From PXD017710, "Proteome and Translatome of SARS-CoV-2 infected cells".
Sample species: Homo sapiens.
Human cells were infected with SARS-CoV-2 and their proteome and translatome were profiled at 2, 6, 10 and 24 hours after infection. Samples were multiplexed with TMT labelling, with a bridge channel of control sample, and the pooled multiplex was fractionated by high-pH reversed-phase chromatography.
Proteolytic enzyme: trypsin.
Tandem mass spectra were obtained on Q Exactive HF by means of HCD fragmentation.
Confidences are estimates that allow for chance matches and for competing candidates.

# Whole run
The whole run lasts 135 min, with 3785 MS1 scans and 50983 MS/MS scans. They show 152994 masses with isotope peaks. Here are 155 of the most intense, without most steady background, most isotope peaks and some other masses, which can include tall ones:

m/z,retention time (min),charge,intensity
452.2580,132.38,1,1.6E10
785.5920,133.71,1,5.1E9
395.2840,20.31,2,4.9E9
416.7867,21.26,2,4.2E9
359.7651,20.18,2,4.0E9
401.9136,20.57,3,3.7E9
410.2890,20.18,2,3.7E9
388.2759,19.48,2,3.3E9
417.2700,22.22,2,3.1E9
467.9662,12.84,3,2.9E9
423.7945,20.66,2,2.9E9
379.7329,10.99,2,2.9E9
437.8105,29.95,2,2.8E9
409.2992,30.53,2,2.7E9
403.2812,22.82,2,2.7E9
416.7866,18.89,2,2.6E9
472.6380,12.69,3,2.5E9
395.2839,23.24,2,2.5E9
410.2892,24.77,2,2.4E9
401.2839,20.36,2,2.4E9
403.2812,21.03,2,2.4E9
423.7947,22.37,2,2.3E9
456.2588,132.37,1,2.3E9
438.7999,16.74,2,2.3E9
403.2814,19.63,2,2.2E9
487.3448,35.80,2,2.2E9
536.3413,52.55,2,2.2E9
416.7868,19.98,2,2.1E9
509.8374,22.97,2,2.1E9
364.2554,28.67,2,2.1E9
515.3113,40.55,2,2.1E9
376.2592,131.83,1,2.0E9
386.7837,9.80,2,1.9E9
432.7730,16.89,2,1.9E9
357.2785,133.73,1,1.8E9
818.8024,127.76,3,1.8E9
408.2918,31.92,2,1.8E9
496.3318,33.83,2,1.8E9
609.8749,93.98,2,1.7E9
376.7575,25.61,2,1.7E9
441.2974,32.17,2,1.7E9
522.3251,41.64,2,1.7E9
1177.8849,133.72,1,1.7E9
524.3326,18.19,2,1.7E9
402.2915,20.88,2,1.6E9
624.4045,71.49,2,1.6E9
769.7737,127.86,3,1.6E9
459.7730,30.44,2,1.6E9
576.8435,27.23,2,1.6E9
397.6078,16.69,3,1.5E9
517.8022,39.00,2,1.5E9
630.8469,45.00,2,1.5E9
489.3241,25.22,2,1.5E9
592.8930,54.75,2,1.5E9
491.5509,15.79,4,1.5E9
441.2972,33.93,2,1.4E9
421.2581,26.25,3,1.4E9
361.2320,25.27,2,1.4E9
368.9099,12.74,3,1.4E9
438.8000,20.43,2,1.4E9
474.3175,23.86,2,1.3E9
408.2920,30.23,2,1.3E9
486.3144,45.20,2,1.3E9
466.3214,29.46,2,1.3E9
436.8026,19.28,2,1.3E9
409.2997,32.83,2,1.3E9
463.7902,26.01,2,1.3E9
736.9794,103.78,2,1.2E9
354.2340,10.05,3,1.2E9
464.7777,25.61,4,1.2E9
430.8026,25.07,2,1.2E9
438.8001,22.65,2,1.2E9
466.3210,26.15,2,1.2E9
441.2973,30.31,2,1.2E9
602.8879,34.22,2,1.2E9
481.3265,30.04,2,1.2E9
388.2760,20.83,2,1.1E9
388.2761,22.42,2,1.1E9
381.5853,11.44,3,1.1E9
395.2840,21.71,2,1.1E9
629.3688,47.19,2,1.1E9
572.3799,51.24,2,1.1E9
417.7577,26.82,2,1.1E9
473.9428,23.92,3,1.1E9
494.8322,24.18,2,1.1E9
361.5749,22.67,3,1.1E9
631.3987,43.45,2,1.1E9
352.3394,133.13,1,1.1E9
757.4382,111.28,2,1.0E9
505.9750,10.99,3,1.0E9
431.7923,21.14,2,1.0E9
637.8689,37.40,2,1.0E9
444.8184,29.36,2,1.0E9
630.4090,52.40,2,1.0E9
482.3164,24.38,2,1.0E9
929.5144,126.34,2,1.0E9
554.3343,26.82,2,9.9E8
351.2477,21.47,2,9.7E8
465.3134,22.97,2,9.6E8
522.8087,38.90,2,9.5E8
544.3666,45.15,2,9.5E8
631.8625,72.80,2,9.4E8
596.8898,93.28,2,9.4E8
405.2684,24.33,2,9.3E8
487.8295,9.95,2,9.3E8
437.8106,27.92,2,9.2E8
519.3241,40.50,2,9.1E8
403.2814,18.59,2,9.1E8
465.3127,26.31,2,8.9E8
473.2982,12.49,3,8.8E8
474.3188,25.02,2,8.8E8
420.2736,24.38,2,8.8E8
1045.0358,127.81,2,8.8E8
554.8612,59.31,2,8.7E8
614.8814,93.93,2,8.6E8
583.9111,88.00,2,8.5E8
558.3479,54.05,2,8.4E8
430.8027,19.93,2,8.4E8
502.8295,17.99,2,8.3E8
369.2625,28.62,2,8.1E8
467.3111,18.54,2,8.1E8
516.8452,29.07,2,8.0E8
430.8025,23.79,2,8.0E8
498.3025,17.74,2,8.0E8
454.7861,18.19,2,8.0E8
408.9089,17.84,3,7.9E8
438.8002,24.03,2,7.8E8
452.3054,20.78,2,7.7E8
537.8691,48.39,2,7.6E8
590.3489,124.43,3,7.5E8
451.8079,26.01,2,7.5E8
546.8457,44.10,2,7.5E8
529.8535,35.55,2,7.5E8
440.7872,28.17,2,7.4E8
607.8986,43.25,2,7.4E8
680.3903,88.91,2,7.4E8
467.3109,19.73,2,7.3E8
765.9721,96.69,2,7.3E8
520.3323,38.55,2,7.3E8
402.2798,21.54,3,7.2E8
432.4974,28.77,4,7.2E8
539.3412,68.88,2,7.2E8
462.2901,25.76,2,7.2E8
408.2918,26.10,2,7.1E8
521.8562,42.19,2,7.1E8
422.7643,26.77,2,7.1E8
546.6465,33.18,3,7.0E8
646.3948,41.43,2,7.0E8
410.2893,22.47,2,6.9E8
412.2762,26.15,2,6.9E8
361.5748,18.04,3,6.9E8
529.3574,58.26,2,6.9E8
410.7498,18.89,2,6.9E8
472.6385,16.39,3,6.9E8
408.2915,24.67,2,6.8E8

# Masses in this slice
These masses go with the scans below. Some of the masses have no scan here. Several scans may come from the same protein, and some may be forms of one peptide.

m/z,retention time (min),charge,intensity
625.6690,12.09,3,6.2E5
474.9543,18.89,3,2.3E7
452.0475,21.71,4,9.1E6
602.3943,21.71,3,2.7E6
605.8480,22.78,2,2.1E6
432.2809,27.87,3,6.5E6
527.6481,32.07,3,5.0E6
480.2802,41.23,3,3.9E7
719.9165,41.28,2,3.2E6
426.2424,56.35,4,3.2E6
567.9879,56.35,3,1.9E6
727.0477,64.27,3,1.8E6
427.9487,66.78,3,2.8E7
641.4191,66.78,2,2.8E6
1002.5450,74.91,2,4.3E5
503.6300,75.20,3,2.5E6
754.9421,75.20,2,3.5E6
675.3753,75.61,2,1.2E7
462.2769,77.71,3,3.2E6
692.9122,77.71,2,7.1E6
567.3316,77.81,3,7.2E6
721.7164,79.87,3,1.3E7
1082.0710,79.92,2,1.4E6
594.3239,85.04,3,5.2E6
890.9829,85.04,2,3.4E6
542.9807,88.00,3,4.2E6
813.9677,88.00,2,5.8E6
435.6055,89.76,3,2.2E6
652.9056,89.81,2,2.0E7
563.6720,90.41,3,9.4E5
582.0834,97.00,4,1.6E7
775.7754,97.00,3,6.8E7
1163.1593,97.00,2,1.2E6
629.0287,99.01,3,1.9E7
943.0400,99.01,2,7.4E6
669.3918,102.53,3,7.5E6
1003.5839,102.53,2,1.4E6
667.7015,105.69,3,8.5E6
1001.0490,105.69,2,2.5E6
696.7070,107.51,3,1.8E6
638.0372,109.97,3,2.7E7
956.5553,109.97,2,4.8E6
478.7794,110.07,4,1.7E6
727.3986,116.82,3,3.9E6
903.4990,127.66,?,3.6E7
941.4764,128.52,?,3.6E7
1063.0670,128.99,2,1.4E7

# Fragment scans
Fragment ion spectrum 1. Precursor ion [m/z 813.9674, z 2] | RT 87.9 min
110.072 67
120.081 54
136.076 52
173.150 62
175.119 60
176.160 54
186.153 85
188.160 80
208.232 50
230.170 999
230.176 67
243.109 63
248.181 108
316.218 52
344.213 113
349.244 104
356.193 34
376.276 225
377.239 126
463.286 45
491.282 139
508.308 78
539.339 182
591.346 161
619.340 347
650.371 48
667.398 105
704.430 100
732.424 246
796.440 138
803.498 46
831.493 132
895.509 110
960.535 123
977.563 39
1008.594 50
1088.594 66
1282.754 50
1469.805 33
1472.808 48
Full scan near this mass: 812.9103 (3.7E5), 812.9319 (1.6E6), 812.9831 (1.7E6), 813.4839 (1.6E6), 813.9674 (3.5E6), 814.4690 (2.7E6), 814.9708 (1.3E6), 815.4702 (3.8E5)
Ion assignments: 376.276 [y1], 539.339 [y2], 667.398 [y3], 796.440 [y4], 895.509 [y5], 1008.594 [y6], 377.239 [b1], 491.282 [b2], 619.340 [b3], 732.424 [b4], 831.493 [b5], 960.535 [b6], 1088.594 [b7], 650.371 [y3-NH3], 349.244 [a1], 463.286 [a2], 591.346 [a3], 704.430 [a4], 803.498 [a5], 243.109 [internal NQ], 356.193 [internal NQL], 120.081 [F immonium], 136.076 [Y immonium], 230.170 [cleaved tag]
Assignment: [TMT6plex]-FNQLVEQYK[TMT6plex] [confident]
Source protein: RNA-binding protein 28 (RBM28, Q9NW13)

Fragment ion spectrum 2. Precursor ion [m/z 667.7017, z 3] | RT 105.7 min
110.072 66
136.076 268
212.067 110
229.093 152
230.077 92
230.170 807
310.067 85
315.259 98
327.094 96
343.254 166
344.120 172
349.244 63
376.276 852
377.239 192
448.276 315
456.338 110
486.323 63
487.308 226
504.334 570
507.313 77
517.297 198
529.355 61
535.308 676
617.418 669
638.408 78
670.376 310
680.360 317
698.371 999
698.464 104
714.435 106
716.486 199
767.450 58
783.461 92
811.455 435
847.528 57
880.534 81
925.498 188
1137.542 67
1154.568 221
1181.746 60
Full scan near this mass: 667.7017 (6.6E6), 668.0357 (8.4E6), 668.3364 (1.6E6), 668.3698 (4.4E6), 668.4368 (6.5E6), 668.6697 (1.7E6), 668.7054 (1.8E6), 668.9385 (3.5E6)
Ion assignments: 376.276 [y1], 504.334 [y2], 617.418 [y3], 716.486 [y4], 847.528 [y5], 377.239 [b1], 448.276 [b2], 535.308 [b3], 698.371 [b4], 811.455 [b5], 925.498 [b6], 1154.568 [b8], 486.323 [y2-H2O], 487.308 [y2-NH3], 517.297 [b3-H2O], 680.360 [b4-H2O], 1137.542 [b8-NH3], 349.244 [a1], 507.313 [a3], 670.376 [a4], 783.461 [a5], 229.093 [internal NN], 230.077 [internal ND], 344.120 [internal NND], 136.076 [Y immonium], 230.170 [cleaved tag]
Assignment: [TMT6plex]-FASYINNDMVLQK[TMT6plex] [confident]
Source protein: Sialate O-acetylesterase (SIAE, Q9HAT2)

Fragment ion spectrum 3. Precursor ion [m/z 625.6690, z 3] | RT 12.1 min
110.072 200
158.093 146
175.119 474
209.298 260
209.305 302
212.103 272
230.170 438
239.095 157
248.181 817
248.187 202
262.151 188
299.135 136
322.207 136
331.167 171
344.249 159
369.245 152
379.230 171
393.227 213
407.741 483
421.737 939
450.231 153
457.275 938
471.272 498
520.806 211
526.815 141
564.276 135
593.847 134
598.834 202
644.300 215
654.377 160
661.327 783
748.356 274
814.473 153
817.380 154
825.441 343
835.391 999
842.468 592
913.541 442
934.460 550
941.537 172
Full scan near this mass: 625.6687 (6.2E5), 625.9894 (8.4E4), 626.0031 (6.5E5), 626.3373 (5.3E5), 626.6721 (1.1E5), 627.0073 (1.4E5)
Ion assignments: 175.119 [y1], 262.151 [y2], 450.231 [y4], 564.276 [y5], 661.327 [y6], 331.167 [y6^2+], 748.356 [y7], 835.391 [y8], 934.460 [y9], 393.227 [b5^2+], 842.468 [b6], 421.737 [b6^2+], 941.537 [b7], 471.272 [b7^2+], 520.806 [b8^2+], 158.093 [y1-NH3], 644.300 [y6-NH3], 817.380 [y8-H2O], 654.377 [b4-NH3], 825.441 [b6-NH3], 598.834 [b10-H2O^2+], 814.473 [a6], 913.541 [a7], 212.103 [internal PN], 299.135 [internal SPN], 230.170 [cleaved tag]
Assignment: [TMT6plex]-RPTSNGVVSSPNSTSR [confident]
Source protein: SUZ RNA-binding domain-containing (SZRD1, Q7Z422)

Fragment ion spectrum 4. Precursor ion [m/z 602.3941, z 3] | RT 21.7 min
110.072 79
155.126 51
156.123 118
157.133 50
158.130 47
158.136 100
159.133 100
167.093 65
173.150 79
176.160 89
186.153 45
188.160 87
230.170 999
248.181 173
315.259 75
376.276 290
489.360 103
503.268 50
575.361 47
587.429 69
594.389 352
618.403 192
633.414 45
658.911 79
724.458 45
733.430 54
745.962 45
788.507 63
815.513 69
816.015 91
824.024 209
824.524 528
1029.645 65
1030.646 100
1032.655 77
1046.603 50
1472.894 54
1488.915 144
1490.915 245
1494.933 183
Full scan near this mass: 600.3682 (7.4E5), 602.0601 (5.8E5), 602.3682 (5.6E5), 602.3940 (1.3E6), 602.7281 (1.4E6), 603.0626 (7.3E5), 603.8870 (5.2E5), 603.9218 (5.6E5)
Ion assignments: 376.276 [y1], 489.360 [y2], 618.403 [y3], 733.430 [y4], 587.429 [b1], 594.389 [b4^2+], 658.911 [b5^2+], 230.170 [cleaved tag]
Assignment: [TMT6plex]-K[TMT6plex]K[TMT6plex]QDELK[TMT6plex] [confident]
Source protein: ATP synthase F(0) complex subunit e, mitochondrial (ATP5ME, P56385)

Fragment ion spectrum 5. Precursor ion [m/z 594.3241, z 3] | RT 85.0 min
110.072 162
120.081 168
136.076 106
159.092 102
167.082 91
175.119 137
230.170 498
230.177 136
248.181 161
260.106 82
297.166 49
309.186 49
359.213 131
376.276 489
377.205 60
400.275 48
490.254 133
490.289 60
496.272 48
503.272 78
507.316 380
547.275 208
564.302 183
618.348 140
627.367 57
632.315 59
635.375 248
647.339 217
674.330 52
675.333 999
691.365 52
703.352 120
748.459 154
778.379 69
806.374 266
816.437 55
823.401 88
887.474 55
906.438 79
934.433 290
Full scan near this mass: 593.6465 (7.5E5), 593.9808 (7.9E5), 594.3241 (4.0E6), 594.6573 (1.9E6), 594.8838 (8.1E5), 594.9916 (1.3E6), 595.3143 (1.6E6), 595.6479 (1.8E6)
Ion assignments: 376.276 [y1], 507.316 [y2], 635.375 [y3], 748.459 [y4], 359.213 [b1], 490.254 [b2], 547.275 [b3], 675.333 [b4], 806.374 [b5], 934.433 [b6], 490.289 [y2-NH3], 618.348 [y3-NH3], 647.339 [a4], 778.379 [a5], 906.438 [a6], 260.106 [internal QM], 230.170 [cleaved tag]
Assignment: [TMT6plex]-EMGQMQVLQMK[TMT6plex] [confident]
Source protein: DNA repair protein RAD50 (RAD50, Q92878)

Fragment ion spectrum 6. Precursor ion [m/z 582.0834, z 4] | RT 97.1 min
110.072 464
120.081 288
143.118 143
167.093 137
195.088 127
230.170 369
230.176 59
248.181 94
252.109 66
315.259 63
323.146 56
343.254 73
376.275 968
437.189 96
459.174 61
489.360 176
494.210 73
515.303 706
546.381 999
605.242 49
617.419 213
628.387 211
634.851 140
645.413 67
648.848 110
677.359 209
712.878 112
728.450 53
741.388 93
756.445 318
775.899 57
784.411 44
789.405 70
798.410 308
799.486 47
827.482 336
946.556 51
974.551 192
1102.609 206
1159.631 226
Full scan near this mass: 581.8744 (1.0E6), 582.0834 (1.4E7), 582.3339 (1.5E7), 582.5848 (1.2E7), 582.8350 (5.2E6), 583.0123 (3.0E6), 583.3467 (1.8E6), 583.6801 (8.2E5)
Ion assignments: 376.275 [y1], 489.360 [y2], 546.381 [y3], 617.419 [y4], 343.254 [b1], 515.303 [b3], 628.387 [b4], 756.445 [b5], 827.482 [b6], 974.551 [b7], 1102.609 [b8], 1159.631 [b9], 648.848 [b10^2+], 677.359 [b11^2+], 712.878 [b12^2+], 741.388 [b13^2+], 798.410 [b14^2+], 789.405 [b14-H2O^2+], 315.259 [a1], 728.450 [a5], 799.486 [a6], 946.556 [a7], 167.093 [internal GH-CO], 195.088 [internal GH], 252.109 [internal GHG], 323.146 [internal QGH], 110.072 [H immonium], 120.081 [F immonium], 230.170 [cleaved tag]
Assignment: [TMT6plex]-IGDLQAFQGHGAGNLAGLK[TMT6plex] [confident]
Source protein: Amino acid transporter heavy chain SLC3A2 (SLC3A2, P08195)

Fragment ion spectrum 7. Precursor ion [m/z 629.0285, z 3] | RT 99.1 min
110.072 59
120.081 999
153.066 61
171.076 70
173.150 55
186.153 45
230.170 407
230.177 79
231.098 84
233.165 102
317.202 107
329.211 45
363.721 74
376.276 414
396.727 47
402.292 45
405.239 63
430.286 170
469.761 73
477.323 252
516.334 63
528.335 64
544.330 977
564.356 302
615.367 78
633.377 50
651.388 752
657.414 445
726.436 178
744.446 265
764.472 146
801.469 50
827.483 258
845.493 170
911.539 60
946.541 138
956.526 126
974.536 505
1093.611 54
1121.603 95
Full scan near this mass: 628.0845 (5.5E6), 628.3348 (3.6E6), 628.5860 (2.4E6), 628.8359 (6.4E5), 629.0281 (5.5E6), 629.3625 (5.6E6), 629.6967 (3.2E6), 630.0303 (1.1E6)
Ion assignments: 376.276 [y1], 477.323 [y2], 564.356 [y3], 651.388 [y4], 764.472 [y5], 911.539 [y6], 317.202 [b1], 430.286 [b2], 544.330 [b3], 657.414 [b4], 744.446 [b5], 845.493 [b6], 974.536 [b7], 1121.603 [b8], 633.377 [y4-H2O], 726.436 [b5-H2O], 827.483 [b6-H2O], 956.526 [b7-H2O], 402.292 [a2], 516.334 [a3], 946.541 [a7], 1093.611 [a8], 231.098 [internal TE], 120.081 [F immonium], 230.170 [cleaved tag]
Assignment: [TMT6plex]-SLNLSTEFISSTK[TMT6plex] [confident]
Source protein: Serpin B5 (SERPINB5, P36952)

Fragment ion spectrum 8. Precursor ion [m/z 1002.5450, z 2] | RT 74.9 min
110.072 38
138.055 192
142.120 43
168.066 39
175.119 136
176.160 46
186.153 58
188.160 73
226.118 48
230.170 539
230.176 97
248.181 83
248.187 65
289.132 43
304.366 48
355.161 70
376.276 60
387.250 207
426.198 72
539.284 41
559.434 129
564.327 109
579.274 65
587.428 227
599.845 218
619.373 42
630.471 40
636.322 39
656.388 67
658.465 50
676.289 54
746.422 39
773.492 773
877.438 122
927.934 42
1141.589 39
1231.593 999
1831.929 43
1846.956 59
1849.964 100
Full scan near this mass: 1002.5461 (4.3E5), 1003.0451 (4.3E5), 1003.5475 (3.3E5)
Ion assignments: 175.119 [y1], 579.274 [y4], 877.438 [y7], 1231.593 [y10], 587.428 [b1], 658.465 [b2], 773.492 [b3], 564.327 [b6^2+], 599.845 [b7^2+], 656.388 [b8^2+], 289.132 [y2-NH3], 676.289 [y5-NH3], 559.434 [a1], 630.471 [a2], 226.118 [internal PQ], 355.161 [internal PQE], 426.198 [internal PQEA], 539.284 [internal PQEAI], 230.170 [cleaved tag]
Assignment: [TMT6plex]-K[TMT6plex]ADPQEAINC[Carbamidomethyl]LMR [confident]
Source protein: Alpha-soluble NSF attachment protein (NAPA, P54920)

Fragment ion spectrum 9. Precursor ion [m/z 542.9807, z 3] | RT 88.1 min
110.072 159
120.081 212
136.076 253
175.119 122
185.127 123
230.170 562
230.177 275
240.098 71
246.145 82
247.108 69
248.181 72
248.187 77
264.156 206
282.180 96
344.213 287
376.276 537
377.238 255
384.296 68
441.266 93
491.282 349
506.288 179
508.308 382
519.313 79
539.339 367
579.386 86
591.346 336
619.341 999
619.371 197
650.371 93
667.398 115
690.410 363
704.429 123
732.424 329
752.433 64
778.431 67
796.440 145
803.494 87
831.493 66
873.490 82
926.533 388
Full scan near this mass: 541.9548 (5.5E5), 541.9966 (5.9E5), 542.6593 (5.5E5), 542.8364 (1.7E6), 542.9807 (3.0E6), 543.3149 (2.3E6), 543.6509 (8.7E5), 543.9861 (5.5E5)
Same neutral mass as scan 1, at another charge and at about the same time. Recurring here: scan 1's b2, b3, b4, b5, y1, y2, y3 and y4.
Ion assignments: 376.276 [y1], 539.339 [y2], 667.398 [y3], 796.440 [y4], 377.238 [b1], 491.282 [b2], 619.341 [b3], 732.424 [b4], 831.493 [b5], 650.371 [y3-NH3], 778.431 [y4-H2O], 591.346 [a3], 704.429 [a4], 803.494 [a5], 120.081 [F immonium], 136.076 [Y immonium], 230.170 [cleaved tag]
Assignment: [TMT6plex]-FNQLVEQYK[TMT6plex] [confident]
Source protein: RNA-binding protein 28 (RBM28, Q9NW13)

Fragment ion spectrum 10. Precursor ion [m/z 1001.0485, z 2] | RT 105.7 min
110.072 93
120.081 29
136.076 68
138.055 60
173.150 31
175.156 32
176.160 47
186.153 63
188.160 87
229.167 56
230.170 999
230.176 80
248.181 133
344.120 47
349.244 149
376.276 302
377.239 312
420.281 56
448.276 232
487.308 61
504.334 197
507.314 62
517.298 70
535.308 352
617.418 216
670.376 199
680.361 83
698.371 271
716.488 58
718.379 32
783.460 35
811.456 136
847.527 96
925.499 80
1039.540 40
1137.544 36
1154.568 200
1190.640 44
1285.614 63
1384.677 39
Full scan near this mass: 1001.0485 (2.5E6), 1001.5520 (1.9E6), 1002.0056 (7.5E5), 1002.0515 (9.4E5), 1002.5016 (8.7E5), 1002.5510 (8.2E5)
The same neutral mass as scan 2, at another charge and at about the same time. Shared peaks include scan 2's b5, b6, b8, y1, y2, y3, y4 and y5.
Ion assignments: 376.276 [y1], 504.334 [y2], 617.418 [y3], 716.488 [y4], 847.527 [y5], 1190.640 [y8], 377.239 [b1], 448.276 [b2], 535.308 [b3], 698.371 [b4], 811.456 [b5], 925.499 [b6], 1039.540 [b7], 1154.568 [b8], 1285.614 [b9], 1384.677 [b10], 487.308 [y2-NH3], 517.298 [b3-H2O], 680.361 [b4-H2O], 1137.544 [b8-NH3], 349.244 [a1], 420.281 [a2], 507.314 [a3], 670.376 [a4], 783.460 [a5], 344.120 [internal NND], 120.081 [F immonium], 136.076 [Y immonium], 230.170 [cleaved tag]
Assignment: [TMT6plex]-FASYINNDMVLQK[TMT6plex] [confident]
Source protein: Sialate O-acetylesterase (SIAE, Q9HAT2)

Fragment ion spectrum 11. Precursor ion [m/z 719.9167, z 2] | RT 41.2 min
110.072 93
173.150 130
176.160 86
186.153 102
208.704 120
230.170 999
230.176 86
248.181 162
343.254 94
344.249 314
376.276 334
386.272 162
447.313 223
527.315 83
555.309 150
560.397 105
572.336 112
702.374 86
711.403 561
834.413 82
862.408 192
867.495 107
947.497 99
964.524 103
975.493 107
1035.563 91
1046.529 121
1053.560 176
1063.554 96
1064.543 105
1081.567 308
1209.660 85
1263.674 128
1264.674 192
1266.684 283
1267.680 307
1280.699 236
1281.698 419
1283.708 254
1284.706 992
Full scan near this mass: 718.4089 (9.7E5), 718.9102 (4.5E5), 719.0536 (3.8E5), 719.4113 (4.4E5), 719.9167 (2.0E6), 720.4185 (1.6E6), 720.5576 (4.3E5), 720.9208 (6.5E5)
Ion assignments: 376.276 [y1], 447.313 [y2], 560.397 [y3], 867.495 [y5], 1053.560 [y7], 386.272 [b1], 572.336 [b3], 1063.554 [b7], 555.309 [b3-NH3], 702.374 [b4-NH3], 862.408 [b5-NH3], 975.493 [b6-NH3], 1046.529 [b7-NH3], 1035.563 [a7], 711.403 [p-NH3^2+], 230.170 [cleaved tag]
Assignment: [TMT6plex]-RGEFC[Carbamidomethyl]IAK[TMT6plex] [confident]
Source protein: Staphylococcal nuclease domain-containing protein 1 (SND1, Q7KZF4)

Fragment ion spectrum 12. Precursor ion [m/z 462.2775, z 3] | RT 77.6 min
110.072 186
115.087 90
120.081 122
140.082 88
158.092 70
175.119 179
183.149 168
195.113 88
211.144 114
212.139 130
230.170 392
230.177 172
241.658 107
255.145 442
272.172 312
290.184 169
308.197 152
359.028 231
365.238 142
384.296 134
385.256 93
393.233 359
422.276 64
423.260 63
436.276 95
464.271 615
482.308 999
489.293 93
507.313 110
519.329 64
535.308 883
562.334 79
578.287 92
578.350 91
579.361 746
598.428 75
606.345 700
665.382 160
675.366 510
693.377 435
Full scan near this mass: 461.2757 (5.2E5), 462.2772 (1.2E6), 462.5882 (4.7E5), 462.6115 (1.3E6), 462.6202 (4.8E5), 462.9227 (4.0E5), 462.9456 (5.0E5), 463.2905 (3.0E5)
Ion assignments: 175.119 [y1], 272.172 [y2], 385.256 [y3], 482.308 [y4], 241.658 [y4^2+], 579.361 [y5], 290.184 [y5^2+], 393.233 [b1], 464.271 [b2], 535.308 [b3], 606.345 [b4], 693.377 [b5], 158.092 [y1-NH3], 255.145 [y2-NH3], 562.334 [y5-NH3], 675.366 [b5-H2O], 365.238 [a1], 436.276 [a2], 507.313 [a3], 578.350 [a4], 665.382 [a5], 183.149 [internal LP-CO], 195.113 [internal PP], 211.144 [internal LP], 308.197 [internal LPP], 230.170 [cleaved tag]
Assignment: [TMT6plex]-YAAASLPPLPR [confident]
Source protein: HCLS1-binding protein 3 (HS1BP3, Q53T59)

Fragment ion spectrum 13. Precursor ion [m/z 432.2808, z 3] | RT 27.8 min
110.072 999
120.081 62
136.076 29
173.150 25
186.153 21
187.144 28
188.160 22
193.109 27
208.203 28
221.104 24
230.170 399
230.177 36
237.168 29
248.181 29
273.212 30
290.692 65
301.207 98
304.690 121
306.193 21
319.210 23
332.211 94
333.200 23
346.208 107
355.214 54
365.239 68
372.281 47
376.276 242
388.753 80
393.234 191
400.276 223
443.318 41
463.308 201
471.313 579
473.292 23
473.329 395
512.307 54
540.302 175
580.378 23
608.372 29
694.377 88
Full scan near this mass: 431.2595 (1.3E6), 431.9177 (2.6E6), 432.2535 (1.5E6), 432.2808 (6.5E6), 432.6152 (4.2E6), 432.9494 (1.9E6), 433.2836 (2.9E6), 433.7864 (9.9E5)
Ion assignments: 376.276 [y1], 473.329 [y2], 237.168 [y2^2+], 332.211 [y7^3+], 301.207 [b1], 400.276 [b2], 471.313 [b3], 608.372 [b4], 304.690 [b4^2+], 355.214 [b5^2+], 346.208 [b5-H2O^2+], 273.212 [a1], 372.281 [a2], 443.318 [a3], 580.378 [a4], 110.072 [H immonium], 230.170 [cleaved tag]
Assignment: [TMT6plex]-AVAHTLPK[TMT6plex] [confident]
Source protein: Pogo transposable element with ZNF domain (POGZ, Q7Z3K3)

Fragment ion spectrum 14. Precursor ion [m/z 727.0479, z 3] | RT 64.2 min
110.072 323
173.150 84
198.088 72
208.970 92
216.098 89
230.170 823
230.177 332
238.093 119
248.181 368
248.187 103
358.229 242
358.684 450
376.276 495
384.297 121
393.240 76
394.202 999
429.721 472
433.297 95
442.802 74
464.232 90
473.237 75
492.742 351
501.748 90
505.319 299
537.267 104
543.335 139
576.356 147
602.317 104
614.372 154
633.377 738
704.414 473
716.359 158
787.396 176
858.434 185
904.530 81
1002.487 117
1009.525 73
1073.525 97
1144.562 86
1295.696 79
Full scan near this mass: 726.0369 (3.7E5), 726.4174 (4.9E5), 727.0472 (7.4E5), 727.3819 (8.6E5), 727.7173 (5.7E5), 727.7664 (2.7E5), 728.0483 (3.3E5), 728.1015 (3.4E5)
Ion assignments: 376.276 [y1], 505.319 [y2], 576.356 [y3], 633.377 [y4], 704.414 [y5], 904.530 [y7], 358.229 [b1], 602.317 [b3], 716.359 [b4], 787.396 [b5], 858.434 [b6], 1002.487 [b8], 1073.525 [b9], 1144.562 [b10], 1009.525 [b9-CH4SO], 198.088 [internal ASG-H2O], 216.098 [internal ASG], 230.170 [cleaved tag]
Assignment: [TMT6plex]-QPM[Oxidation]NAASGAAMSLAGAEK[TMT6plex] [confident]
Source protein: Amino acid transporter heavy chain SLC3A2 (SLC3A2, P08195)

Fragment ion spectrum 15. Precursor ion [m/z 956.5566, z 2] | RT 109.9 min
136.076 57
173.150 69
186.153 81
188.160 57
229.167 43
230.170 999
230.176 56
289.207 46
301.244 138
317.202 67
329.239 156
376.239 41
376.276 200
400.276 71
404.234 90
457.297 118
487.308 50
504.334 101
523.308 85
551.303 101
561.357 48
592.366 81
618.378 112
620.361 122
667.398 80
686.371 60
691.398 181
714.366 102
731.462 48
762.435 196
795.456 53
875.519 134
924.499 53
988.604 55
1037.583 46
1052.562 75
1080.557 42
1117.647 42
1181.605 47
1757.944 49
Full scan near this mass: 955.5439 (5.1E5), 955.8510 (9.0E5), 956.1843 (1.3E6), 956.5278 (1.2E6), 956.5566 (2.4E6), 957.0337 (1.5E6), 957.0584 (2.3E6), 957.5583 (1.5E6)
Ion assignments: 376.276 [y1], 504.334 [y2], 667.398 [y3], 795.456 [y4], 924.499 [y5], 1037.583 [y6], 329.239 [b1], 400.276 [b2], 457.297 [b3], 620.361 [b4], 691.398 [b5], 762.435 [b6], 875.519 [b7], 988.604 [b8], 1117.647 [b9], 487.308 [y2-NH3], 301.244 [a1], 592.366 [a4], 136.076 [Y immonium], 230.170 [cleaved tag]
Assignment: [TMT6plex]-VAGYAALLEQYQK[TMT6plex] [confident]
Source protein: Alpha-soluble NSF attachment protein (NAPA, P54920)

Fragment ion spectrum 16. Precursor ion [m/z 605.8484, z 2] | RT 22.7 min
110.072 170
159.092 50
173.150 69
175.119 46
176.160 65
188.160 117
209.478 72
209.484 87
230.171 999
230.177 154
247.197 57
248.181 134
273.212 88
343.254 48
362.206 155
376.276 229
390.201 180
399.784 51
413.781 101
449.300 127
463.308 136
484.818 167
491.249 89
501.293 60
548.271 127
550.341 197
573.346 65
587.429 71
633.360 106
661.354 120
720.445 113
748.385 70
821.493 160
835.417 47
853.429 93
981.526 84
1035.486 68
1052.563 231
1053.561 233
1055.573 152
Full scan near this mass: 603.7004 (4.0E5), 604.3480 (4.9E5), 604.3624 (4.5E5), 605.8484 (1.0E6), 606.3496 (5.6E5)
Ion assignments: 376.276 [y1], 463.308 [y2], 550.341 [y3], 720.445 [y5], 821.493 [y6], 390.201 [b1], 491.249 [b2], 548.271 [b3], 661.354 [b4], 748.385 [b5], 835.417 [b6], 362.206 [a1], 633.360 [a4], 230.171 [cleaved tag]
Assignment: [TMT6plex]-C[Carbamidomethyl]TGLSSK[TMT6plex] [confident]
Source protein: Tyrosine-protein phosphatase non-receptor type 2 (PTPN2, P17706)

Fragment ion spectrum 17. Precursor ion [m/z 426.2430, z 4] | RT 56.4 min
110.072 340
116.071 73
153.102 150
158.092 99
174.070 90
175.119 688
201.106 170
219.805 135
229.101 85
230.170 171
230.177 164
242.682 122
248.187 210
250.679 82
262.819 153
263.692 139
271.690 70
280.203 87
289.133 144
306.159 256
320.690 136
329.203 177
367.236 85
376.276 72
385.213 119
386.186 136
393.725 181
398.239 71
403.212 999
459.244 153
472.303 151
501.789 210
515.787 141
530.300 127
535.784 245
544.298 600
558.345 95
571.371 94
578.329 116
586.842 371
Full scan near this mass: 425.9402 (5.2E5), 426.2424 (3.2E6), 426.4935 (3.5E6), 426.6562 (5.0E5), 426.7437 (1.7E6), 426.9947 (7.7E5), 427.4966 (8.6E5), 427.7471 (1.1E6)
Ion assignments: 175.119 [y1], 306.159 [y2], 403.212 [y3], 271.690 [b2^2+], 329.203 [b3^2+], 219.805 [b3^3+], 393.725 [b4^2+], 262.819 [b4^3+], 459.244 [b5^2+], 515.787 [b6^2+], 544.298 [b7^2+], 158.092 [y1-NH3], 289.133 [y2-NH3], 386.186 [y3-NH3], 320.690 [b3-NH3^2+], 385.213 [b4-NH3^2+], 535.784 [b7-NH3^2+], 201.106 [internal PM-CO], 229.101 [internal PM], 367.236 [internal GLVP], 230.170 [cleaved tag]
Assignment: [TMT6plex]-RRDEMLGLVPMR [confident]
Source protein: DNA repair protein RAD50 (RAD50, Q92878)

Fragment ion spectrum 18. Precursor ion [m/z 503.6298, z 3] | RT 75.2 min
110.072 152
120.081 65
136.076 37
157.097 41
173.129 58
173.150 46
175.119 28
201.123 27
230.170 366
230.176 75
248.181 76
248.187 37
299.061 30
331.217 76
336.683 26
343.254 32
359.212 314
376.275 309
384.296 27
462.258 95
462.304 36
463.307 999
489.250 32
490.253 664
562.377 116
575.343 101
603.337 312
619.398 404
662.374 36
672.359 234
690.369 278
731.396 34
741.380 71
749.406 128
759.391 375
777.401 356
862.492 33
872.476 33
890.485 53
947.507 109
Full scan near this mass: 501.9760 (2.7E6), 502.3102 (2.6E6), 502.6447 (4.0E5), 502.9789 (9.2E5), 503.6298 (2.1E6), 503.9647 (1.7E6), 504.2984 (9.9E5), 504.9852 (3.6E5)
Ion assignments: 376.275 [y1], 463.307 [y2], 562.377 [y3], 619.398 [y4], 359.212 [b1], 490.253 [b2], 603.337 [b3], 690.369 [b4], 777.401 [b5], 890.485 [b6], 947.507 [b7], 672.359 [b4-H2O], 759.391 [b5-H2O], 872.476 [b6-H2O], 331.217 [a1], 462.258 [a2], 575.343 [a3], 662.374 [a4], 749.406 [a5], 862.492 [a6], 157.097 [internal GV], 173.129 [internal IS-CO], 201.123 [internal IS], 230.170 [cleaved tag]
Assignment: [TMT6plex]-EMISSLGVSK[TMT6plex] [confident]
Source protein: DNA repair protein RAD50 (RAD50, Q92878)

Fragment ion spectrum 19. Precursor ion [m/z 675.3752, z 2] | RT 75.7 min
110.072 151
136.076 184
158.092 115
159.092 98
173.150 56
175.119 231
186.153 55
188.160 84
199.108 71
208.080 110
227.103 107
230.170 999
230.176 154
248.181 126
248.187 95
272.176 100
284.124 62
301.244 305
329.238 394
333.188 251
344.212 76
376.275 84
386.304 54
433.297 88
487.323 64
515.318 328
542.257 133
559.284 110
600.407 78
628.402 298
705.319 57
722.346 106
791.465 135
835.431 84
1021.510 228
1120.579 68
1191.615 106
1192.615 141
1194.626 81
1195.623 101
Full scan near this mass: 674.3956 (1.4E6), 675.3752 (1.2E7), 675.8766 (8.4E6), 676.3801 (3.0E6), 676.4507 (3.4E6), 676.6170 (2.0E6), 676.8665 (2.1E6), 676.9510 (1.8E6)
Ion assignments: 175.119 [y1], 333.188 [y3], 559.284 [y5], 722.346 [y6], 835.431 [y7], 1021.510 [y8], 329.238 [b1], 515.318 [b2], 628.402 [b3], 791.465 [b4], 158.092 [y1-NH3], 542.257 [y5-NH3], 705.319 [y6-NH3], 301.244 [a1], 487.323 [a2], 600.407 [a3], 199.108 [internal PE-CO], 227.103 [internal PE], 284.124 [internal PEG], 136.076 [Y immonium], 159.092 [W immonium], 230.170 [cleaved tag]
Assignment: [TMT6plex]-VWIYPEGTR [confident]
Source protein: 1-acyl-sn-glycerol-3-phosphate acyltransferase beta (AGPAT2, O15120)

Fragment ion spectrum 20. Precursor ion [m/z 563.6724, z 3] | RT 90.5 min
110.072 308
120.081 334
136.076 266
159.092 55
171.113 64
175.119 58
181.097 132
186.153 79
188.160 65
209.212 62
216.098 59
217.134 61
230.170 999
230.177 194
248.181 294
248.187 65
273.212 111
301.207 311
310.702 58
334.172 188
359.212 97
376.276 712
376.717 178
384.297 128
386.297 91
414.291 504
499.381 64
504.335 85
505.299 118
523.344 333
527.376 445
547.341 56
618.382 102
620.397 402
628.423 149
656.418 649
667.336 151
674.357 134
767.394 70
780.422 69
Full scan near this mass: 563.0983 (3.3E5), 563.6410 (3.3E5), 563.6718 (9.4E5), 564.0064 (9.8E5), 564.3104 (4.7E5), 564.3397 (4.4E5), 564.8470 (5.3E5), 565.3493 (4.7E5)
Ion assignments: 376.276 [y1], 523.344 [y2], 620.397 [y3], 310.702 [y3^2+], 301.207 [b1], 414.291 [b2], 527.376 [b3], 656.418 [b4], 273.212 [a1], 386.297 [a2], 499.381 [a3], 628.423 [a4], 216.098 [internal TN], 120.081 [F immonium], 230.170 [cleaved tag]
Assignment: [TMT6plex]-ALLEPTNTPFK[TMT6plex] [confident]
Source protein: DmX-like protein 1 (DMXL1, Q9Y485)

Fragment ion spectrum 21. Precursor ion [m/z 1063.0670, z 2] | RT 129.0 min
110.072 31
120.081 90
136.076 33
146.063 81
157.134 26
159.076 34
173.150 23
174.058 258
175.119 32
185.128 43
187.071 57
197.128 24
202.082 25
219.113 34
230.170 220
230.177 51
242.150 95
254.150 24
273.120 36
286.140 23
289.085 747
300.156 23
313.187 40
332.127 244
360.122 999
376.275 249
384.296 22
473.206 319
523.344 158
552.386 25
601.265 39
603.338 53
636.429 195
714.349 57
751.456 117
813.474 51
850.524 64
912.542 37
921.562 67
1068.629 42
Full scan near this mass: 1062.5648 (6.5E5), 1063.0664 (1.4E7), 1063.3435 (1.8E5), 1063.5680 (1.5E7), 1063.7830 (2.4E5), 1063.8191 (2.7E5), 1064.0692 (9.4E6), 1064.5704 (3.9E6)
Ion assignments: 376.275 [y1], 523.344 [y2], 636.429 [y3], 751.456 [y4], 850.524 [y5], 921.562 [y6], 1068.629 [y7], 174.058 [b1], 289.085 [b2], 360.122 [b3], 473.206 [b4], 601.265 [b5], 714.349 [b6], 146.063 [a1], 332.127 [a3], 157.134 [internal AL-CO], 159.076 [internal SA], 185.128 [internal AL], 187.071 [internal DA], 202.082 [internal NS], 219.113 [internal AF], 242.150 [internal LQ], 273.120 [internal ANS], 286.140 [internal AVD], 300.156 [internal DAL], 313.187 [internal ALQ], 120.081 [F immonium], 230.170 [cleaved tag]
Assignment: [Acetyl]-MDALQLANSAFAVDLFK[TMT6plex] [confident]
Source protein: Serpin B5 (SERPINB5, P36952)

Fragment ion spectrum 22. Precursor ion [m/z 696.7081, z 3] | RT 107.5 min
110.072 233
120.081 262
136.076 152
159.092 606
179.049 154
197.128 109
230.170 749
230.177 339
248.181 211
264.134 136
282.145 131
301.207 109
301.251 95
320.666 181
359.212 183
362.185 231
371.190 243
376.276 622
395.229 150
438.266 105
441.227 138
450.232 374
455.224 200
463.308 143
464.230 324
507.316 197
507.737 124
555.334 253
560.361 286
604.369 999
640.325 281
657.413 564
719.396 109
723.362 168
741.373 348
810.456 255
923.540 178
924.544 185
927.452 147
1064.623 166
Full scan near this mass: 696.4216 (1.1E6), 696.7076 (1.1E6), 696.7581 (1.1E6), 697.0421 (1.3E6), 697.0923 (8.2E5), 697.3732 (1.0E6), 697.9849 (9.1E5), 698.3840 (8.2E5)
Ion assignments: 376.276 [y1], 507.316 [y2], 604.369 [y3], 719.396 [y4], 301.207 [b1], 438.266 [b2], 640.325 [b4], 320.666 [b4^2+], 741.373 [b5], 371.190 [b5^2+], 927.452 [b6], 464.230 [b6^2+], 723.362 [b5-H2O], 362.185 [b5-H2O^2+], 455.224 [b6-H2O^2+], 110.072 [H immonium], 159.092 [W immonium], 230.170 [cleaved tag]
Assignment: [TMT6plex]-AHSDTWMVVLDPMK[TMT6plex] [confident]
Source protein: Sialate O-acetylesterase (SIAE, Q9HAT2)

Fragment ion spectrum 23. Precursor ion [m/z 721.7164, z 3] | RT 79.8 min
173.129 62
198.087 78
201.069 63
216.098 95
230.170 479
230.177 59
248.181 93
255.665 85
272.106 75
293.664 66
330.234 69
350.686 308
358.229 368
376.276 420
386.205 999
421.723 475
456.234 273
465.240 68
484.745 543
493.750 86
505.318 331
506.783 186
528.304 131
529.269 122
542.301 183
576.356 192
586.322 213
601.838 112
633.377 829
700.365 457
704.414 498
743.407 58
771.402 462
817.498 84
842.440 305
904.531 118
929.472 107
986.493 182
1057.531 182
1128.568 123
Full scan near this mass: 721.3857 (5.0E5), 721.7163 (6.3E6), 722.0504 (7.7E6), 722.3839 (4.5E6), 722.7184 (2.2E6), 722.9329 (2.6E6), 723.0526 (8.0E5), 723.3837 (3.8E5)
Compared with scan 14, this peptide measures about 15.99 Da lighter. Shared peaks include scan 14's b1, y1, y2, y3, y4, y5 and y7. Moved by the same mass: scan 14's b3 to 586.322, b4 to 700.365, b5 to 771.402, b6 to 842.440, b8 to 986.493.
Ion assignments: 376.276 [y1], 505.318 [y2], 576.356 [y3], 633.377 [y4], 704.414 [y5], 817.498 [y6], 904.531 [y7], 358.229 [b1], 586.322 [b3], 700.365 [b4], 771.402 [b5], 842.440 [b6], 929.472 [b7], 986.493 [b8], 1057.531 [b9], 1128.568 [b10], 330.234 [a1], 743.407 [a5], 198.087 [internal ASG-H2O], 216.098 [internal ASG], 230.170 [cleaved tag]
Assignment: [TMT6plex]-QPMNAASGAAMSLAGAEK[TMT6plex] [confident]
Source protein: Amino acid transporter heavy chain SLC3A2 (SLC3A2, P08195)

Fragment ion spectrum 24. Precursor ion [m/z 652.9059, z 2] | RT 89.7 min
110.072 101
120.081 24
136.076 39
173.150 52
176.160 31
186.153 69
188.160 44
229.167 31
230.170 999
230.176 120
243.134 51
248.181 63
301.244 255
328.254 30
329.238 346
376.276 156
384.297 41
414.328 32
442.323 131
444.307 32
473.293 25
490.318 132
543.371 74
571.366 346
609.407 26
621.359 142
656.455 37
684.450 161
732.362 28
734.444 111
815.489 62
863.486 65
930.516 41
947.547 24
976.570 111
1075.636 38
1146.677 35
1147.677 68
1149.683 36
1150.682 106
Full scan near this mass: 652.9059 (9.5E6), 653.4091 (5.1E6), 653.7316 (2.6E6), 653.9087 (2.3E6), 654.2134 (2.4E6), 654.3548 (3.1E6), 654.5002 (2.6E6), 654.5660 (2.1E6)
Ion assignments: 376.276 [y1], 490.318 [y2], 621.359 [y3], 734.444 [y4], 863.486 [y5], 976.570 [y6], 329.238 [b1], 442.323 [b2], 571.366 [b3], 684.450 [b4], 815.489 [b5], 473.293 [y2-NH3], 301.244 [a1], 414.328 [a2], 543.371 [a3], 656.455 [a4], 243.134 [internal LE], 230.170 [cleaved tag]
Assignment: [TMT6plex]-VLELMNK[TMT6plex] [confident]
Source protein: Nuclear pore complex protein Nup93 (NUP93, Q8N1F7)

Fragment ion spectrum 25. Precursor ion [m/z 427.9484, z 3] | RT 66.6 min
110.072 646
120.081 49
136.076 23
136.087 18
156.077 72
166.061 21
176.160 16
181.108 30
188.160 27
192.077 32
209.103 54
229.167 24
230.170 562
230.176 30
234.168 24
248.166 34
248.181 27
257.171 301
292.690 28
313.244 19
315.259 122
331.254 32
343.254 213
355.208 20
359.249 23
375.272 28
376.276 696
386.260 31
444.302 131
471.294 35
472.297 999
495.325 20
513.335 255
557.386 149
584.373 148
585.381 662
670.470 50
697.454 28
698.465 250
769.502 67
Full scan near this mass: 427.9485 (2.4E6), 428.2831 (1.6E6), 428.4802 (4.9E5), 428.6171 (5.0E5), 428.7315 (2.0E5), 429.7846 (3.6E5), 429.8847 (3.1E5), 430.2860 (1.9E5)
Ion assignments: 376.276 [y1], 513.335 [y2], 257.171 [y2^2+], 584.373 [y3], 292.690 [y3^2+], 697.454 [y4], 343.254 [b1], 472.297 [b2], 585.381 [b3], 698.465 [b4], 769.502 [b5], 359.249 [y1-NH3], 495.325 [y2-H2O], 315.259 [a1], 444.302 [a2], 557.386 [a3], 670.470 [a4], 181.108 [internal AH-CO], 209.103 [internal AH], 110.072 [H immonium], 230.170 [cleaved tag]
Assignment: [TMT6plex]-IELLAHK[TMT6plex] [confident]
Source protein: Sialate O-acetylesterase (SIAE, Q9HAT2)

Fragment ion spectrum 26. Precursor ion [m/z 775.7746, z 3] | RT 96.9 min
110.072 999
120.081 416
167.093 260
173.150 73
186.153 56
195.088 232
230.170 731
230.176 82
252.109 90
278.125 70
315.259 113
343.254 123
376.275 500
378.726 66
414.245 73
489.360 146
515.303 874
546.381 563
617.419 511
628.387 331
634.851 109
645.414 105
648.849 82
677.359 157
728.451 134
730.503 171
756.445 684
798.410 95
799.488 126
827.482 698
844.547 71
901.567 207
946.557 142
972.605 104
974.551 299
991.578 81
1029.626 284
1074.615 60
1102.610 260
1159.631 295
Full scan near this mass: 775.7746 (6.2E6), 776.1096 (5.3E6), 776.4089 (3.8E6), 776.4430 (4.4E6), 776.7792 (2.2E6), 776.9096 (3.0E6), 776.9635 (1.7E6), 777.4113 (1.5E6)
Same neutral mass as scan 6, in a different charge state and at about the same time. Shared peaks include scan 6's b9, b10^2+, b11^2+, b14^2+, y1, y2, y3 and y4.
Ion assignments: 376.275 [y1], 489.360 [y2], 546.381 [y3], 617.419 [y4], 730.503 [y5], 844.547 [y6], 901.567 [y7], 972.605 [y8], 1029.626 [y9], 343.254 [b1], 515.303 [b3], 628.387 [b4], 756.445 [b5], 827.482 [b6], 974.551 [b7], 1102.610 [b8], 1159.631 [b9], 648.849 [b10^2+], 677.359 [b11^2+], 798.410 [b14^2+], 315.259 [a1], 728.451 [a5], 799.488 [a6], 946.557 [a7], 1074.615 [a8], 167.093 [internal GH-CO], 195.088 [internal GH], 252.109 [internal GHG], 110.072 [H immonium], 120.081 [F immonium], 230.170 [cleaved tag]
Assignment: [TMT6plex]-IGDLQAFQGHGAGNLAGLK[TMT6plex] [confident]
Source protein: Amino acid transporter heavy chain SLC3A2 (SLC3A2, P08195)

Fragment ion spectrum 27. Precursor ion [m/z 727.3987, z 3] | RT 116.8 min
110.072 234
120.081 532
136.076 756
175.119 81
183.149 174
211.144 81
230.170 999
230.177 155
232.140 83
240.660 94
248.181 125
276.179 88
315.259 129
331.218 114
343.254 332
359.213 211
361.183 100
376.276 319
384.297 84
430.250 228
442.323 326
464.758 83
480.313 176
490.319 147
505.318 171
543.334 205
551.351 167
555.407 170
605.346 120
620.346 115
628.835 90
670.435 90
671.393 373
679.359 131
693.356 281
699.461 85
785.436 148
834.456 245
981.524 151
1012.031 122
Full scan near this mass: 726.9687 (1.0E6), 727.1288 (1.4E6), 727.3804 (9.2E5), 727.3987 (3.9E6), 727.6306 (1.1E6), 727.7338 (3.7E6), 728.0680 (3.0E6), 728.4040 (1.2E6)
Ion assignments: 376.276 [y1], 505.318 [y2], 620.346 [y3], 359.213 [b1], 430.250 [b2], 543.334 [b3], 671.393 [b4], 834.456 [b5], 981.524 [b6], 331.218 [a1], 120.081 [F immonium], 136.076 [Y immonium], 230.170 [cleaved tag]
Assignment: [TMT6plex]-EALQYFYFLRDEK[TMT6plex] [confident]
Source protein: Nuclear pore complex protein Nup93 (NUP93, Q8N1F7)

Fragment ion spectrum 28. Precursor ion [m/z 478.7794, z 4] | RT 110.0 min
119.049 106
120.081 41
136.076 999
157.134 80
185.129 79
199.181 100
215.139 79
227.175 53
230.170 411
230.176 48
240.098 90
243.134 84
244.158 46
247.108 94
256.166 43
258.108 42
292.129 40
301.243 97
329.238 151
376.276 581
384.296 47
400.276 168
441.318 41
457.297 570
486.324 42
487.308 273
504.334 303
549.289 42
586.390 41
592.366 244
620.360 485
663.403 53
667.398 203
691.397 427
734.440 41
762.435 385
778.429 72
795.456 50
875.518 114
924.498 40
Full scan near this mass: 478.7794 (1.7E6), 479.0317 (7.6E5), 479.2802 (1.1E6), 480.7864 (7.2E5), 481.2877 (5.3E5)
Same neutral mass as scan 15, at another charge and at about the same time. Shared peaks include scan 15's b5, b6, b7, y1, y2, y3, y4 and y5.
Ion assignments: 376.276 [y1], 504.334 [y2], 667.398 [y3], 795.456 [y4], 924.498 [y5], 329.238 [b1], 400.276 [b2], 457.297 [b3], 620.360 [b4], 691.397 [b5], 762.435 [b6], 875.518 [b7], 486.324 [y2-H2O], 487.308 [y2-NH3], 244.158 [y2-NH3^2+], 778.429 [y4-NH3], 301.243 [a1], 592.366 [a4], 663.403 [a5], 734.440 [a6], 157.134 [internal AL-CO], 185.129 [internal AL], 199.181 [internal LL-CO], 215.139 [internal LE-CO], 227.175 [internal LL], 240.098 [internal EQ-H2O], 243.134 [internal LE], 256.166 [internal AAL], 258.108 [internal EQ], 292.129 [internal QY], 136.076 [Y immonium], 230.170 [cleaved tag]
Assignment: [TMT6plex]-VAGYAALLEQYQK[TMT6plex] [confident]
Source protein: Alpha-soluble NSF attachment protein (NAPA, P54920)

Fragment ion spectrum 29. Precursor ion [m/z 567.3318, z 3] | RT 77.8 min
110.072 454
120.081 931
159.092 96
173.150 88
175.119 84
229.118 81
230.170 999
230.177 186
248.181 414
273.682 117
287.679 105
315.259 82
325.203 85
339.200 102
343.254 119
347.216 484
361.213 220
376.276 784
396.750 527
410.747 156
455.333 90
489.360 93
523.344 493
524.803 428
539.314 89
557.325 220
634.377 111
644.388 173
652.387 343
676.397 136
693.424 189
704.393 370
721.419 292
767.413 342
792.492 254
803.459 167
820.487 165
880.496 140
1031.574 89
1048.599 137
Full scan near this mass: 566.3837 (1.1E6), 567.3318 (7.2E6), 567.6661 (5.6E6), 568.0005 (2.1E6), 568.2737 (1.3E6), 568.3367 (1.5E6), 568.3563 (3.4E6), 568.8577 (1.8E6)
Ion assignments: none made
Assignment: no confident match

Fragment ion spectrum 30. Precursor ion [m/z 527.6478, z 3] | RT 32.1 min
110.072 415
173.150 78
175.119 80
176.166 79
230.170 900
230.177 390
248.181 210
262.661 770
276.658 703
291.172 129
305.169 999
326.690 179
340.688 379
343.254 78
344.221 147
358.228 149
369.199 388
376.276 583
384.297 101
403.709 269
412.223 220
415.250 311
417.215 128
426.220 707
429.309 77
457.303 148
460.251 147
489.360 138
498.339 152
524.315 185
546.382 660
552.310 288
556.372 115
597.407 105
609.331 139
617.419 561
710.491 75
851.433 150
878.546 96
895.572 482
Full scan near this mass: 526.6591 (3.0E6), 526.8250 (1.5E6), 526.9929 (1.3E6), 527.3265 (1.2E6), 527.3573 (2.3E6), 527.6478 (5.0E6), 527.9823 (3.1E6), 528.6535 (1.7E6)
Relative to scan 26, the neutral mass is about 744.38 Da lighter. The peaks in common include that scan's y1, y2, y3 and y4. Moved by the same mass, divided by the ion's charge: that scan's b8 to 358.228 (b1 here), b9 to 415.250 (b2 here), b10^2+ to 276.658 (b3^2+ here), b11^2+ to 305.169 (b4^2+ here), b14^2+ to 426.220 (b7^2+ here).
Ion assignments: 376.276 [y1], 489.360 [y2], 546.382 [y3], 617.419 [y4], 358.228 [b1], 415.250 [b2], 552.310 [b3], 276.658 [b3^2+], 609.331 [b4], 305.169 [b4^2+], 340.688 [b5^2+], 369.199 [b6^2+], 851.433 [b7], 426.220 [b7^2+], 417.215 [b7-H2O^2+], 524.315 [a3], 110.072 [H immonium], 230.170 [cleaved tag]
Assignment: [TMT6plex]-QGHGAGNLAGLK[TMT6plex] [confident]
Source protein: Amino acid transporter heavy chain SLC3A2 (SLC3A2, P08195)

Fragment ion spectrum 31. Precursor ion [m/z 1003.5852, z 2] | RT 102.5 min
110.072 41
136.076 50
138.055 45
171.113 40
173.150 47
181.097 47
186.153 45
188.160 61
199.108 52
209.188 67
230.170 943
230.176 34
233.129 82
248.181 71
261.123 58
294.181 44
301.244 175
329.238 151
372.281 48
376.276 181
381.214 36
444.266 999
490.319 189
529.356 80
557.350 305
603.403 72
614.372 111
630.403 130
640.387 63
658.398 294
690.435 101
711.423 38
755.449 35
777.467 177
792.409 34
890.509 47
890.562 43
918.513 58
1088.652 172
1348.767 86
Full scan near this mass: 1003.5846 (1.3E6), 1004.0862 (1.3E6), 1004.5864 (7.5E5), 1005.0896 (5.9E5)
Ion assignments: 376.276 [y1], 490.319 [y2], 603.403 [y3], 690.435 [y4], 777.467 [y5], 1088.652 [y8], 1348.767 [y10], 329.238 [b1], 444.266 [b2], 557.350 [b3], 658.398 [b4], 755.449 [b5], 918.513 [b6], 640.387 [b4-H2O], 301.244 [a1], 529.356 [a3], 630.403 [a4], 171.113 [internal TP-CO], 181.097 [internal TP-H2O], 199.108 [internal TP], 233.129 [internal PY-CO], 261.123 [internal PY], 136.076 [Y immonium], 230.170 [cleaved tag]
Assignment: [TMT6plex]-VDLTPYPTISSINK[TMT6plex] [confident]
Source protein: Maleylacetoacetate isomerase (GSTZ1, O43708)

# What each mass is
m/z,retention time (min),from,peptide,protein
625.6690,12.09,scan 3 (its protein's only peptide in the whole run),[TMT6plex]-RPTSNGVVSSPNSTSR,SZRD1 (rests on one peptide)
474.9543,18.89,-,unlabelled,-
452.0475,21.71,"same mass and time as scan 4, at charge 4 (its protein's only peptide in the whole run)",[TMT6plex]-K[TMT6plex]K[TMT6plex]QDELK[TMT6plex],ATP5ME (rests on one peptide)
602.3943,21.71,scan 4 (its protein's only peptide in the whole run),[TMT6plex]-K[TMT6plex]K[TMT6plex]QDELK[TMT6plex],ATP5ME (rests on one peptide)
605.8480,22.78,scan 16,[TMT6plex]-C[Carbamidomethyl]TGLSSK[TMT6plex],PTPN2
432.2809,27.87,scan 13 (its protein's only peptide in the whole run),[TMT6plex]-AVAHTLPK[TMT6plex],POGZ (rests on one peptide)
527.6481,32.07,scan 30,[TMT6plex]-QGHGAGNLAGLK[TMT6plex],SLC3A2
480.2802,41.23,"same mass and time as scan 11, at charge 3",[TMT6plex]-RGEFC[Carbamidomethyl]IAK[TMT6plex],SND1
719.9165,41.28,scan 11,[TMT6plex]-RGEFC[Carbamidomethyl]IAK[TMT6plex],SND1
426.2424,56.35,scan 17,[TMT6plex]-RRDEMLGLVPMR,RAD50
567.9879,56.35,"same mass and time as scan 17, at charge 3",[TMT6plex]-RRDEMLGLVPMR,RAD50
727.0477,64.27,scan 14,[TMT6plex]-QPM[Oxidation]NAASGAAMSLAGAEK[TMT6plex],SLC3A2
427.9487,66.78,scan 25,[TMT6plex]-IELLAHK[TMT6plex],SIAE
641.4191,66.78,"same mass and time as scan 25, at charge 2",[TMT6plex]-IELLAHK[TMT6plex],SIAE
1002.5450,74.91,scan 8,[TMT6plex]-K[TMT6plex]ADPQEAINC[Carbamidomethyl]LMR,NAPA
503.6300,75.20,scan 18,[TMT6plex]-EMISSLGVSK[TMT6plex],RAD50
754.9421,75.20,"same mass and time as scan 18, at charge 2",[TMT6plex]-EMISSLGVSK[TMT6plex],RAD50
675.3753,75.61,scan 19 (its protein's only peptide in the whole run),[TMT6plex]-VWIYPEGTR,AGPAT2 (rests on one peptide)
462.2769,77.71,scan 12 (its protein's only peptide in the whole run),[TMT6plex]-YAAASLPPLPR,HS1BP3 (rests on one peptide)
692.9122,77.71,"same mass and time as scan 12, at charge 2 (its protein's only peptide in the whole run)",[TMT6plex]-YAAASLPPLPR,HS1BP3 (rests on one peptide)
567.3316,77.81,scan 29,unlabelled,-
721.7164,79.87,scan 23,[TMT6plex]-QPMNAASGAAMSLAGAEK[TMT6plex],SLC3A2
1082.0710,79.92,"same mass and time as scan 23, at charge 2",[TMT6plex]-QPMNAASGAAMSLAGAEK[TMT6plex],SLC3A2
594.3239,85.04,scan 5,[TMT6plex]-EMGQMQVLQMK[TMT6plex],RAD50
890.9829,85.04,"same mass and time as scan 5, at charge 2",[TMT6plex]-EMGQMQVLQMK[TMT6plex],RAD50
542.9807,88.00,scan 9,[TMT6plex]-FNQLVEQYK[TMT6plex],RBM28
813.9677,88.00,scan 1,[TMT6plex]-FNQLVEQYK[TMT6plex],RBM28
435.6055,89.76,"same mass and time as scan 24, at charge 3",[TMT6plex]-VLELMNK[TMT6plex],NUP93
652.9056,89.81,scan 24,[TMT6plex]-VLELMNK[TMT6plex],NUP93
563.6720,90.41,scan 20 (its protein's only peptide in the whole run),[TMT6plex]-ALLEPTNTPFK[TMT6plex],DMXL1 (rests on one peptide)
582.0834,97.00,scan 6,[TMT6plex]-IGDLQAFQGHGAGNLAGLK[TMT6plex],SLC3A2
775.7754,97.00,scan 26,[TMT6plex]-IGDLQAFQGHGAGNLAGLK[TMT6plex],SLC3A2
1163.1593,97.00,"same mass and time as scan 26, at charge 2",[TMT6plex]-IGDLQAFQGHGAGNLAGLK[TMT6plex],SLC3A2
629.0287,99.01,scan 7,[TMT6plex]-SLNLSTEFISSTK[TMT6plex],SERPINB5
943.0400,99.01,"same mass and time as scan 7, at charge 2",[TMT6plex]-SLNLSTEFISSTK[TMT6plex],SERPINB5
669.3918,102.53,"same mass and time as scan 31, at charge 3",[TMT6plex]-VDLTPYPTISSINK[TMT6plex],GSTZ1
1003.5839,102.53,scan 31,[TMT6plex]-VDLTPYPTISSINK[TMT6plex],GSTZ1
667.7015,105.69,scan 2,[TMT6plex]-FASYINNDMVLQK[TMT6plex],SIAE
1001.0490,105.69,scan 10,[TMT6plex]-FASYINNDMVLQK[TMT6plex],SIAE
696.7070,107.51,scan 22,[TMT6plex]-AHSDTWMVVLDPMK[TMT6plex],SIAE
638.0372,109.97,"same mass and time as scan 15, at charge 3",[TMT6plex]-VAGYAALLEQYQK[TMT6plex],NAPA
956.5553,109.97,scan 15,[TMT6plex]-VAGYAALLEQYQK[TMT6plex],NAPA
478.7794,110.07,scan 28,[TMT6plex]-VAGYAALLEQYQK[TMT6plex],NAPA
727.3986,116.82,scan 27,[TMT6plex]-EALQYFYFLRDEK[TMT6plex],NUP93
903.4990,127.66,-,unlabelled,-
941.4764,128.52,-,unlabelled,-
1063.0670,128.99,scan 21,[Acetyl]-MDALQLANSAFAVDLFK[TMT6plex],SERPINB5

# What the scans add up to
- Scans 2, 10, 22 and 25: 3 peptides of Sialate O-acetylesterase (SIAE, Q9HAT2). These scans cover residues 28-40, 77-90 and 412-418 of its 523 residues.
- Scans 5, 17 and 18: 3 peptides of DNA repair protein RAD50 (RAD50, Q92878). These scans cover residues 139-148, 725-736 and 1044-1054 of its 1312 residues.
- Scans 6, 14, 23, 26 and 30: 3 peptides of Amino acid transporter heavy chain SLC3A2 (SLC3A2, P08195). These scans cover residues 123-140 and 227-245 of its 630 residues.
- Scans 7 and 21: 2 peptides of Serpin B5 (SERPINB5, P36952). These scans cover residues 1-17 and 97-109 of its 375 residues.
- Scans 8, 15 and 28: 2 peptides of Alpha-soluble NSF attachment protein (NAPA, P54920). These scans cover residues 94-106 and 168-180 of its 295 residues.
- Scans 24 and 27: 2 peptides of Nuclear pore complex protein Nup93 (NUP93, Q8N1F7). These scans cover residues 546-558 and 638-644 of its 819 residues.